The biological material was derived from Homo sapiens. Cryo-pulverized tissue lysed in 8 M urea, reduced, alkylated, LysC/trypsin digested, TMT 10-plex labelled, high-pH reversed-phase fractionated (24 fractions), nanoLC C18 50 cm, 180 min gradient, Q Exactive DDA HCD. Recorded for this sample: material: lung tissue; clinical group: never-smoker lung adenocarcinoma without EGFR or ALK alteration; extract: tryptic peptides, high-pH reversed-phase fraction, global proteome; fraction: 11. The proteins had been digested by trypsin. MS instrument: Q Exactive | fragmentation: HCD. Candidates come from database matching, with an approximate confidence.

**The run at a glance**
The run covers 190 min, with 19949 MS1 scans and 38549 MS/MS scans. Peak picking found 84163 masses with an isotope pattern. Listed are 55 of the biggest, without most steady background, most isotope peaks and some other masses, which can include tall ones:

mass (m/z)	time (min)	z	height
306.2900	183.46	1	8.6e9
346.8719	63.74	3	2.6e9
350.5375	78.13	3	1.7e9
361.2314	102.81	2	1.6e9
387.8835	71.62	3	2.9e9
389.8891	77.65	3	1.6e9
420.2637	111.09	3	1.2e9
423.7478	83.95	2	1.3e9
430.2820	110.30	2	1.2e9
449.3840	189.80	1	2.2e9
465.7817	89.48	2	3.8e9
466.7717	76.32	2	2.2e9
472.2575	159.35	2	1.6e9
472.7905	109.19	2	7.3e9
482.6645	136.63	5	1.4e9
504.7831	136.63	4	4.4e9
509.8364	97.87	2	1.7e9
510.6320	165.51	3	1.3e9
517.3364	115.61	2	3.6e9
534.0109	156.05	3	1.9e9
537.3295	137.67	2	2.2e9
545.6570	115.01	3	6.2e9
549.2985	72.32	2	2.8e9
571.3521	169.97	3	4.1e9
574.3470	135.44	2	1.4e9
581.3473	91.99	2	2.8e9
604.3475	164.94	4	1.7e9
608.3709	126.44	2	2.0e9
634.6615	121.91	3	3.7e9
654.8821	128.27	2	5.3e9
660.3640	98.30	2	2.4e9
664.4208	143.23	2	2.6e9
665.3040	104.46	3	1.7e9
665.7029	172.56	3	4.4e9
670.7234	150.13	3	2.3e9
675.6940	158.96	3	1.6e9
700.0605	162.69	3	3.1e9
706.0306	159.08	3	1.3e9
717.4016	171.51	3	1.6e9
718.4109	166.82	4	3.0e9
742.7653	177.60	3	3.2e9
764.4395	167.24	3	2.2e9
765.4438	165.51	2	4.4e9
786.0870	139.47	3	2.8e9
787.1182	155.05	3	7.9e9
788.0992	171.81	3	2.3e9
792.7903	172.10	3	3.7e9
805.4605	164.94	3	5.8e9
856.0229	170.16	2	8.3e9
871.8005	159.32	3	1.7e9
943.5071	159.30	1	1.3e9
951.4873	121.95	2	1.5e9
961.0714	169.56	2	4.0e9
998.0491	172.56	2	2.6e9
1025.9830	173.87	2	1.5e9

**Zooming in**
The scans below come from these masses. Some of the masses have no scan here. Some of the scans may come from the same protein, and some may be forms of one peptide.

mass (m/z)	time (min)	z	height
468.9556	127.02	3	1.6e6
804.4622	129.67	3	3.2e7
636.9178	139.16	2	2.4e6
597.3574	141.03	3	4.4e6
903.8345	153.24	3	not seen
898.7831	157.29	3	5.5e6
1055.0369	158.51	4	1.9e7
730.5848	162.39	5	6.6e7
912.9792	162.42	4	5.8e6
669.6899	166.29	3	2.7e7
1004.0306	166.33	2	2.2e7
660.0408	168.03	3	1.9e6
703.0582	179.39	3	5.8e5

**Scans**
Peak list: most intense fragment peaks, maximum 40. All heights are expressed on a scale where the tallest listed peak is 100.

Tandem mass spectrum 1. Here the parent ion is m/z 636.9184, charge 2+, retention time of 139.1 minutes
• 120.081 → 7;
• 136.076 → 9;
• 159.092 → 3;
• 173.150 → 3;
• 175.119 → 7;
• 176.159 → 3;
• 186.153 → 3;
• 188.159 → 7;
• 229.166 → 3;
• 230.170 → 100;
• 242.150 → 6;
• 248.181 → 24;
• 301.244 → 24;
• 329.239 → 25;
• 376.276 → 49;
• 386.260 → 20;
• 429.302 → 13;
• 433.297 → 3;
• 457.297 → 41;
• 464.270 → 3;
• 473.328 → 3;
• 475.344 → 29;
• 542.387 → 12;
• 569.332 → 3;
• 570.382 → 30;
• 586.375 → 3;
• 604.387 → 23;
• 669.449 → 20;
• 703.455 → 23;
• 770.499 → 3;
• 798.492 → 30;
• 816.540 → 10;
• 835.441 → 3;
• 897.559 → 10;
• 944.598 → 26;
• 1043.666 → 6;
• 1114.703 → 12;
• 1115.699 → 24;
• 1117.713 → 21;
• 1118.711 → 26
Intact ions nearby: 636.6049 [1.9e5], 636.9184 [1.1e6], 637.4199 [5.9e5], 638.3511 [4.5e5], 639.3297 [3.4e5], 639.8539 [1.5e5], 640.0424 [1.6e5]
Candidate peptides: {"[TMT6plex]-VGAIVEVK[TMT6plex]": "very high, 99%"}
Identified fragments: {"376.28": "y1", "475.34": "y2", "604.39": "y3", "703.46": "y4", "816.54": "y5", "944.60": "y7", "329.24": "b1", "386.26": "b2", "457.30": "b3", "570.38": "b4", "669.45": "b5", "798.49": "b6", "897.56": "b7", "586.38": "y3-H2O", "301.24": "a1", "429.30": "a3", "542.39": "a4", "770.50": "a6", "242.15": "int(GAI)", "230.17": "tag ion"}

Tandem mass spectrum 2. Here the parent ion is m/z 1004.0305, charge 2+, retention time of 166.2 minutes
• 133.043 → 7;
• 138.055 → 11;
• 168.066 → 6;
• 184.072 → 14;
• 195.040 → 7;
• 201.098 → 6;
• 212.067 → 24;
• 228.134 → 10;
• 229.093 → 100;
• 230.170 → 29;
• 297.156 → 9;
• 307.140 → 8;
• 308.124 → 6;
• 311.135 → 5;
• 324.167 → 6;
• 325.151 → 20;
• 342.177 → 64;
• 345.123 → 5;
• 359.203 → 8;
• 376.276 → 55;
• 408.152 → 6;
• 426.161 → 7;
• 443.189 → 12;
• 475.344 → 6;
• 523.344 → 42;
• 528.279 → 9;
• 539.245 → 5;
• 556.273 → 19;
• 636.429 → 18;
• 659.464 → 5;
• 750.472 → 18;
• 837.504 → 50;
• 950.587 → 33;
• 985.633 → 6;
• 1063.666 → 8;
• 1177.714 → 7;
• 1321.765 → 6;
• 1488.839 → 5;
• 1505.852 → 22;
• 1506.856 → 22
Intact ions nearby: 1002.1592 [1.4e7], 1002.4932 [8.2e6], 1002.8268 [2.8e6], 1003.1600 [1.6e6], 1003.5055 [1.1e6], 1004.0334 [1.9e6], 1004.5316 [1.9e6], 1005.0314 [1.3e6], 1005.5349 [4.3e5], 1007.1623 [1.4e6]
Candidate peptides: {"NNLC[Carbamidomethyl]PSGSNIISNLFK[TMT6plex]": "very high, 99%"}
Identified fragments: {"376.28": "y1", "523.34": "y2", "636.43": "y3", "750.47": "y4", "837.50": "y5", "950.59": "y6", "1063.67": "y7", "1177.71": "y8", "1321.77": "y10", "1505.85": "y12", "229.09": "b2", "342.18": "b3", "1488.84": "y12-NH3", "212.07": "b2-NH3", "324.17": "b3-H2O", "325.15": "b3-NH3", "201.10": "a2", "228.13": "int(NL)", "345.12": "int(C[Carbamidomethyl]PS)", "443.19": "int(PSGSN)", "556.27": "int(PSGSNI)", "133.04": "imm C(cam)", "230.17": "tag ion", "1506.86": "y12 isotope"}

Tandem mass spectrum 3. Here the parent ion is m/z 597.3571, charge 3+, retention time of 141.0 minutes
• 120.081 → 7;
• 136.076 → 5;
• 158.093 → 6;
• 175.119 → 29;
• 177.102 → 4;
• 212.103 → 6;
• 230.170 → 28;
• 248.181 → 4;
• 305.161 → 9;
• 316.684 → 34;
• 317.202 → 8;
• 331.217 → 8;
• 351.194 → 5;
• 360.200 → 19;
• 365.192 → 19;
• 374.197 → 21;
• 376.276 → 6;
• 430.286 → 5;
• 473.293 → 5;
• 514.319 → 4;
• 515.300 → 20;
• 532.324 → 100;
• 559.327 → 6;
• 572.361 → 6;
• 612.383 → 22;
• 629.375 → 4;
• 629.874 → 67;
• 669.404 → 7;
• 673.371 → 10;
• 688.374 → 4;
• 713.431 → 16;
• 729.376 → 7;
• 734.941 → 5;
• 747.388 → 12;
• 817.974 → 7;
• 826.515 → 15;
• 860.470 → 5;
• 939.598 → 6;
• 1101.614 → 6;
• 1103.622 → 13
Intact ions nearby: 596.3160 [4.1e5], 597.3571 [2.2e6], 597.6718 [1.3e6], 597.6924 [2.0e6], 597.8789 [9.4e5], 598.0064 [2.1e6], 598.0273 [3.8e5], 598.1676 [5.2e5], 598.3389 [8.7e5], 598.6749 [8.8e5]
Candidate peptides: {"[TMT6plex]-TVENIK[TMT6plex]DPLFR": "very high, 99%"}
Identified fragments: {"175.12": "y1", "532.32": "y4", "331.22": "b1", "430.29": "b2", "559.33": "b3", "673.37": "b4", "572.36": "b6++", "629.87": "b7++", "734.94": "b9++", "158.09": "y1-NH3", "305.16": "y2-NH3", "515.30": "y4-NH3", "473.29": "int(K[TMT6plex]D)", "120.08": "imm F", "230.17": "tag ion"}

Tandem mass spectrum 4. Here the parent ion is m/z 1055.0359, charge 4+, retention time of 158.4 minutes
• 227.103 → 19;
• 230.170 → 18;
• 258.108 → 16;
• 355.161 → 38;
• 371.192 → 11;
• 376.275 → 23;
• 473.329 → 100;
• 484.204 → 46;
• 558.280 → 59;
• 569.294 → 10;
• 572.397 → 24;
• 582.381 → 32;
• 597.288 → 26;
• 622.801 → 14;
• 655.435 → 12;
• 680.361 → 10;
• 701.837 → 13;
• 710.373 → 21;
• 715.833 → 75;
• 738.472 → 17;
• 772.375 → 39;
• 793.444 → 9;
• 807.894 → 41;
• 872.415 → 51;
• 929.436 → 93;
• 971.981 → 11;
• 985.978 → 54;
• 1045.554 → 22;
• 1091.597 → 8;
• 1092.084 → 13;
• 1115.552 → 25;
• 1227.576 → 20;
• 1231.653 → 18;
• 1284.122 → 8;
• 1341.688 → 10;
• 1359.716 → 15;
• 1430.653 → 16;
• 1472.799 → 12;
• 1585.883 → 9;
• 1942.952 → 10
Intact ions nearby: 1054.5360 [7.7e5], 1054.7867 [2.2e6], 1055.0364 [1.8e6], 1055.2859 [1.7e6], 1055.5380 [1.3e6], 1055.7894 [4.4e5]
Candidate peptides: {"[TMT6plex]-EERGEAVDEGEIAENLPEQEILIQSVC[Carbamidomethyl]ETM[Oxidation]VPK[TMT6plex] picked at isotope +1": "high, 90%"}
Identified fragments: {"376.28": "y1", "473.33": "y2", "572.40": "y3", "1115.55": "b8", "558.28": "b8++", "622.80": "b9++", "1430.65": "b11", "715.83": "b11++", "772.38": "b12++", "807.89": "b13++", "872.42": "b14++", "929.44": "b15++", "985.98": "b16++", "1227.58": "b20++", "1284.12": "b21++", "655.44": "y4-CH4SO", "1045.55": "y7-CH4SO", "1231.65": "y9-CH4SO", "1359.72": "y10-CH4SO", "1472.80": "y11-CH4SO", "1585.88": "y12-CH4SO", "227.10": "int(PE)", "258.11": "int(EQ)", "355.16": "int(PEQ)", "371.19": "int(QEI)", "484.20": "int(PEQE)", "597.29": "int(PEQEI)", "710.37": "int(PEQEIL)", "230.17": "tag ion"}

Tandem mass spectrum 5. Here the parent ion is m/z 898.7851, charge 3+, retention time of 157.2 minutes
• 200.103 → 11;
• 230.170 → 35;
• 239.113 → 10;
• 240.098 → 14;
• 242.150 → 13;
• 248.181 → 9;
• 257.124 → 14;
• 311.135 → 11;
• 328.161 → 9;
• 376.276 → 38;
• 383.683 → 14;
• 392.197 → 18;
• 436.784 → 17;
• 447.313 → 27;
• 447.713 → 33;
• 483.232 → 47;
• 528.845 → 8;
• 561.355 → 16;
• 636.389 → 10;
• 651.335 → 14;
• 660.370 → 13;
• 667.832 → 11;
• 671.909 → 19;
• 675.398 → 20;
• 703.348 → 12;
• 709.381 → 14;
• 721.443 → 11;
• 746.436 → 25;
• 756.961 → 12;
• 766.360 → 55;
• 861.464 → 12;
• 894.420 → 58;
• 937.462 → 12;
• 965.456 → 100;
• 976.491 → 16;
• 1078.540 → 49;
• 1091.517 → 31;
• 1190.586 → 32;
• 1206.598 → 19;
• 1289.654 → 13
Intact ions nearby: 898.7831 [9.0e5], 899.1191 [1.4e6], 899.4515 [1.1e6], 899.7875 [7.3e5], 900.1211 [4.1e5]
Candidate peptides: {"[TMT6plex]-Q[Ammonia-loss]FYDQALQQAVVDDDANNAK[TMT6plex]": "moderate, 70%", "another sequence or form": "very low, 30%"}
Identified fragments: {"376.28": "y1", "447.31": "y2", "561.36": "y3", "675.40": "y4", "746.44": "y5", "861.46": "y6", "976.49": "y7", "1091.52": "y8", "1190.59": "y9", "1289.65": "y10", "651.34": "b3", "766.36": "b4", "894.42": "b5", "965.46": "b6", "1078.54": "b7", "1206.60": "b8", "937.46": "a6", "200.10": "int(QA)", "242.15": "int(LQ)", "257.12": "int(QQ)", "328.16": "int(QQA)", "230.17": "tag ion"}

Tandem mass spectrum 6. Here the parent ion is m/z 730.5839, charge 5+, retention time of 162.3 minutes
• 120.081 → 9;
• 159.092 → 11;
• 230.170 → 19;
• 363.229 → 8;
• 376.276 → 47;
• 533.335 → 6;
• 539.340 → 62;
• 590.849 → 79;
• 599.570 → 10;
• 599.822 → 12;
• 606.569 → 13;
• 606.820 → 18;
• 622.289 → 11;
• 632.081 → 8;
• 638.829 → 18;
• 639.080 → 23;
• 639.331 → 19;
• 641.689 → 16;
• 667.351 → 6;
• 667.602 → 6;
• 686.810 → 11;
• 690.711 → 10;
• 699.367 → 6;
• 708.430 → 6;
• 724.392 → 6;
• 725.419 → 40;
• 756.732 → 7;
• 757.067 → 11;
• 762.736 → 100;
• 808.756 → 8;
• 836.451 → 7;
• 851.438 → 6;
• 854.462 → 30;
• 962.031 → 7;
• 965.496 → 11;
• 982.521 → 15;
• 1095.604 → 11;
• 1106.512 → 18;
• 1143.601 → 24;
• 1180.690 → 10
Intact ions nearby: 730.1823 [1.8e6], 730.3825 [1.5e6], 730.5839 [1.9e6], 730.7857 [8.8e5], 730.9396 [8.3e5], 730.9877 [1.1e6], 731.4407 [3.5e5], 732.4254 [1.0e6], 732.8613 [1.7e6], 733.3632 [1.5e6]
Candidate peptides: {"[TMT6plex]-LRPEVLQDLRENTEFTDHELQEWYK[TMT6plex] picked at isotope +2": "very high, 99%"}
Identified fragments: {"376.28": "y1", "539.34": "y2", "725.42": "y3", "854.46": "y4", "982.52": "y5", "1095.60": "y6", "363.23": "b4++", "533.34": "b7++", "1180.69": "b8", "590.85": "b8++", "962.03": "b14++", "641.69": "b14+++", "690.71": "b15+++", "724.39": "b16+++", "1143.60": "b17++", "762.74": "b17+++", "851.44": "b19+++", "836.45": "y4-H2O", "965.50": "y5-NH3", "708.43": "b4-NH3", "120.08": "imm F", "159.09": "imm W", "230.17": "tag ion"}

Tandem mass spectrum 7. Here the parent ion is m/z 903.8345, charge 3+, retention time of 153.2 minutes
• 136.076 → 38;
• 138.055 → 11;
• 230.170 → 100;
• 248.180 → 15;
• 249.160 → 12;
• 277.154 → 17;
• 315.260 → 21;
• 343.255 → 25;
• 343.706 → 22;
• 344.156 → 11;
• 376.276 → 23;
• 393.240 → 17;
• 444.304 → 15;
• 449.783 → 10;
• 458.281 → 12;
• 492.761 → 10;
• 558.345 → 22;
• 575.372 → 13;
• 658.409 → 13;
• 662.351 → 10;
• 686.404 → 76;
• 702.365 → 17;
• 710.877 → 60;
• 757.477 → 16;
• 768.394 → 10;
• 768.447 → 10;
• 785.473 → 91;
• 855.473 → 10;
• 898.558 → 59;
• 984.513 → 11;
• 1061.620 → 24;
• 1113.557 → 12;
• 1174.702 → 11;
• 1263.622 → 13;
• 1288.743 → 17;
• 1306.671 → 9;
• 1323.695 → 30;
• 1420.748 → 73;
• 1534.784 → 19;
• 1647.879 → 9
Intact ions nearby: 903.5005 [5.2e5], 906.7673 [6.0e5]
Candidate peptides: {"[TMT6plex]-ITNQVIYLNPPIEEC[Carbamidomethyl]RYK[TMT6plex] picked at isotope +1": "very high, 99%"}
Identified fragments: {"376.28": "y1", "855.47": "y4", "984.51": "y5", "492.76": "y5++", "1113.56": "y6", "1323.70": "y8", "662.35": "y8++", "1420.75": "y9", "710.88": "y9++", "1534.78": "y10", "1647.88": "y11", "343.26": "b1", "444.30": "b2", "558.35": "b3", "686.40": "b4", "785.47": "b5", "898.56": "b6", "1061.62": "b7", "1174.70": "b8", "1288.74": "b9", "1306.67": "y8-NH3", "702.37": "y9-NH3++", "768.45": "b5-NH3", "315.26": "a1", "658.41": "a4", "757.48": "a5", "249.16": "int(IY-CO)", "277.15": "int(IY)", "344.16": "int(TNQ)", "136.08": "imm Y", "230.17": "tag ion"}

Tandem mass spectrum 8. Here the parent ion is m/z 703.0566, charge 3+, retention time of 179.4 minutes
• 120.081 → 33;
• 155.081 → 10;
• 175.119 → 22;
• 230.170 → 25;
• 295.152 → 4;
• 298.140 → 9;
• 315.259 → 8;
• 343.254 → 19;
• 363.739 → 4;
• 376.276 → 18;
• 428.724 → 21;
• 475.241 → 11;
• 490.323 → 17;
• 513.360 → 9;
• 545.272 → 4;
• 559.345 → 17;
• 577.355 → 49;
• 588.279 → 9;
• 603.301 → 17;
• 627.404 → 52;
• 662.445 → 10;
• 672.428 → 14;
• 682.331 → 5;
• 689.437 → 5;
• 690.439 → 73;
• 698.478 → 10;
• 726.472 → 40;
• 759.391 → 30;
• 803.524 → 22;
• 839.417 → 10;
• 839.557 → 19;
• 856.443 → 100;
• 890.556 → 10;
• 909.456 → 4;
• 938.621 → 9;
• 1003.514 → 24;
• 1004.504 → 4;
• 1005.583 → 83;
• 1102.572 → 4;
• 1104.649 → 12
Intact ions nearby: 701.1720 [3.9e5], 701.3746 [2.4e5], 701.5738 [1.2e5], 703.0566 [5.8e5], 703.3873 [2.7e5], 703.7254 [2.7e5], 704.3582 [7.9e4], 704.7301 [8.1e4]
Candidate peptides: {"[TMT6plex]-LFSLLSDVFPGVQYHR": "very high, 99%"}
Identified fragments: {"175.12": "y1", "475.24": "y3", "603.30": "y4", "759.39": "y6", "856.44": "y7", "428.72": "y7++", "1003.51": "y8", "1102.57": "y9", "343.25": "b1", "490.32": "b2", "577.36": "b3", "690.44": "b4", "803.52": "b5", "890.56": "b6", "1005.58": "b7", "1104.65": "b8", "295.15": "y2-NH3", "839.42": "y7-NH3", "559.35": "b3-H2O", "672.43": "b4-H2O", "315.26": "a1", "662.45": "a4", "155.08": "int(PG)", "545.27": "int(PGVQY)", "682.33": "int(PGVQYH)", "120.08": "imm F", "230.17": "tag ion"}

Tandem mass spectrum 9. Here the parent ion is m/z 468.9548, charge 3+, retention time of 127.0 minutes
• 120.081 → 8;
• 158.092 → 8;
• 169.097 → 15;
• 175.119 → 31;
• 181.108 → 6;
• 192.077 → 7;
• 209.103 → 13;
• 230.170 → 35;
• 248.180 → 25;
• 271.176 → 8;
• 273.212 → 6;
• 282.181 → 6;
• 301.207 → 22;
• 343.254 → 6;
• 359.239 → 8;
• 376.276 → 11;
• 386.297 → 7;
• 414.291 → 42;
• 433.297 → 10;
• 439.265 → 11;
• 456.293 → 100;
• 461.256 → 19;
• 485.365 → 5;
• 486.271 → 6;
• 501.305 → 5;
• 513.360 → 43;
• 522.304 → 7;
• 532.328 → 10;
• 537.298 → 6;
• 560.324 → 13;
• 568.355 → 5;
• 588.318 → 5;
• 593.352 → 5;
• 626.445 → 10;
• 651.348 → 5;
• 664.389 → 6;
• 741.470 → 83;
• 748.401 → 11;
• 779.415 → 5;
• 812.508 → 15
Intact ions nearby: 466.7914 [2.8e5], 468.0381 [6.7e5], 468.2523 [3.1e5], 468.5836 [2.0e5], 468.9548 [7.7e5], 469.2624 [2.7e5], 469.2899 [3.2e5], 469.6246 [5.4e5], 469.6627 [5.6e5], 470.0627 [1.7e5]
Candidate peptides: {"[TMT6plex]-ALVLDAHPALR": "very high, 99%"}
Identified fragments: {"175.12": "y1", "359.24": "y3", "456.29": "y4", "593.35": "y5", "664.39": "y6", "779.42": "y7", "301.21": "b1", "414.29": "b2", "513.36": "b3", "626.45": "b4", "741.47": "b5", "812.51": "b6", "158.09": "y1-NH3", "271.18": "y2-NH3", "439.27": "y4-NH3", "273.21": "a1", "386.30": "a2", "485.37": "a3", "169.10": "int(PA)", "181.11": "int(AH-CO)", "209.10": "int(AH)", "282.18": "int(PAL)", "230.17": "tag ion"}

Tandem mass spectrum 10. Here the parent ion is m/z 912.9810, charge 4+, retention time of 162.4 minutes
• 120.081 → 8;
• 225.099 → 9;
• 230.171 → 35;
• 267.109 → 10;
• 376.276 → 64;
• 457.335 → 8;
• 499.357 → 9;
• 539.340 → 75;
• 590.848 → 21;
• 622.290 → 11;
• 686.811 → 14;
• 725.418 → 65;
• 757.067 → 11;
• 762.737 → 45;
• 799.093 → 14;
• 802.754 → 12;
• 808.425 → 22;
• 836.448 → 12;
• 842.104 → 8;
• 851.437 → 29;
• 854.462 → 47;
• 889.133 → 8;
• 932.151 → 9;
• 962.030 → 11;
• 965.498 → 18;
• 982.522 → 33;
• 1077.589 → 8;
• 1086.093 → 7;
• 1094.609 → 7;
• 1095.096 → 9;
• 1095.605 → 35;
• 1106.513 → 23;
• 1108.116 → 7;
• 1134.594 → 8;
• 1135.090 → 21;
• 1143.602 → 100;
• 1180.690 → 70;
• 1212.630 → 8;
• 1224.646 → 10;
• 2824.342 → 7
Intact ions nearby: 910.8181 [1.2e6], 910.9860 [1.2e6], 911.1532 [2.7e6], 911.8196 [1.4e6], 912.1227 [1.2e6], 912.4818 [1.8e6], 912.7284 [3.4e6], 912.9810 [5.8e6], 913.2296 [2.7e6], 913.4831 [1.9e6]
Candidate peptides: {"[TMT6plex]-LRPEVLQDLRENTEFTDHELQEWYK[TMT6plex] picked at isotope +2": "very high, 99%"}
Identified fragments: {"376.28": "y1", "539.34": "y2", "725.42": "y3", "854.46": "y4", "982.52": "y5", "1095.61": "y6", "1224.65": "y7", "499.36": "b2", "1180.69": "b8", "590.85": "b8++", "962.03": "b14++", "1086.09": "b16++", "1143.60": "b17++", "762.74": "b17+++", "808.43": "b18+++", "851.44": "b19+++", "889.13": "b20+++", "836.45": "y4-H2O", "965.50": "y5-NH3", "1077.59": "y6-H2O", "1134.59": "b17-H2O++", "1135.09": "b17-NH3++", "267.11": "int(HE)", "120.08": "imm F", "230.17": "tag ion"}

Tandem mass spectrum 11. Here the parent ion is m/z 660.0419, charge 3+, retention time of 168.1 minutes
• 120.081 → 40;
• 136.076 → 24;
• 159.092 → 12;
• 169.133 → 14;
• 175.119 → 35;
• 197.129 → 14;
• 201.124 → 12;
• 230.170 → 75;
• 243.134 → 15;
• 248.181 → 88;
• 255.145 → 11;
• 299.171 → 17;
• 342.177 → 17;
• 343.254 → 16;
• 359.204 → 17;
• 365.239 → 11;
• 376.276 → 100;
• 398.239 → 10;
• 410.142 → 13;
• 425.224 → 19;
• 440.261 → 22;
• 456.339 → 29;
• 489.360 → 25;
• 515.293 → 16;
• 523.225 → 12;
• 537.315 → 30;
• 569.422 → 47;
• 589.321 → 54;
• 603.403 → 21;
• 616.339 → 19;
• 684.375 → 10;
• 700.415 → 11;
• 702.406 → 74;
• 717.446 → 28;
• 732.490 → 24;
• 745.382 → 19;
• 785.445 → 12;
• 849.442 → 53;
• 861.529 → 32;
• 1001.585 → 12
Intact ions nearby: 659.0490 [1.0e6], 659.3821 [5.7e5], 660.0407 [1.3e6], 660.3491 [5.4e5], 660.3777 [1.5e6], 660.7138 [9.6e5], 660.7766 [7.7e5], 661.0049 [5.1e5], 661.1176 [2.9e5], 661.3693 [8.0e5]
Candidate peptides: {"[TMT6plex]-MLDLM[Oxidation]LEAVNNIK[TMT6plex]": "very high, 98%"}
Identified fragments: {"376.28": "y1", "489.36": "y2", "603.40": "y3", "717.45": "y4", "589.32": "b3", "702.41": "b4", "849.44": "b5", "700.42": "y4-NH3", "785.45": "b5-CH4SO", "342.18": "int(NNI)", "230.17": "tag ion"}

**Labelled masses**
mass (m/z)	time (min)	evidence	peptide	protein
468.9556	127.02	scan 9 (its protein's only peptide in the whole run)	[TMT6plex]-ALVLDAHPALR	RNPEPL1 (rests on one peptide)
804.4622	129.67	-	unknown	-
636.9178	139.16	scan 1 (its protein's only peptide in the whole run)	[TMT6plex]-VGAIVEVK[TMT6plex]	ARID4B (rests on one peptide)
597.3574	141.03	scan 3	[TMT6plex]-TVENIK[TMT6plex]DPLFR	DYNC1H1
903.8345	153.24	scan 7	[TMT6plex]-ITNQVIYLNPPIEEC[Carbamidomethyl]RYK[TMT6plex] picked at isotope +1	DYNC1H1
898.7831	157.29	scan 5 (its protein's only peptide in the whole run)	[TMT6plex]-Q[Ammonia-loss]FYDQALQQAVVDDDANNAK[TMT6plex] (uncertain)	CD81, if the peptide is right (rests on one peptide)
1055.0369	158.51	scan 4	[TMT6plex]-EERGEAVDEGEIAENLPEQEILIQSVC[Carbamidomethyl]ETM[Oxidation]VPK[TMT6plex] picked at isotope +1	DYNC1H1
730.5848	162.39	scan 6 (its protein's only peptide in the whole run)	[TMT6plex]-LRPEVLQDLRENTEFTDHELQEWYK[TMT6plex] picked at isotope +2	HPCAL1 (rests on one peptide)
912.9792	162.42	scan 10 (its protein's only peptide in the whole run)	[TMT6plex]-LRPEVLQDLRENTEFTDHELQEWYK[TMT6plex] picked at isotope +2	HPCAL1 (rests on one peptide)
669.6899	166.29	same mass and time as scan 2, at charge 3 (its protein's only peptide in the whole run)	NNLC[Carbamidomethyl]PSGSNIISNLFK[TMT6plex]	CD81 (rests on one peptide)
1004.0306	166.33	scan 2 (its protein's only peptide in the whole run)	NNLC[Carbamidomethyl]PSGSNIISNLFK[TMT6plex]	CD81 (rests on one peptide)
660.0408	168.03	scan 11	[TMT6plex]-MLDLM[Oxidation]LEAVNNIK[TMT6plex]	GALNT3
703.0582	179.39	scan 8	[TMT6plex]-LFSLLSDVFPGVQYHR	DYNC1H1

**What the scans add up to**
- Scans 3, 4, 7 and 8: 4 peptides of Cytoplasmic dynein 1 heavy chain 1 (DYNC1H1, Q14204). These scans cover residues 964-981, 2116-2148, 2157-2172 and 4401-4411 of its 4646 residues.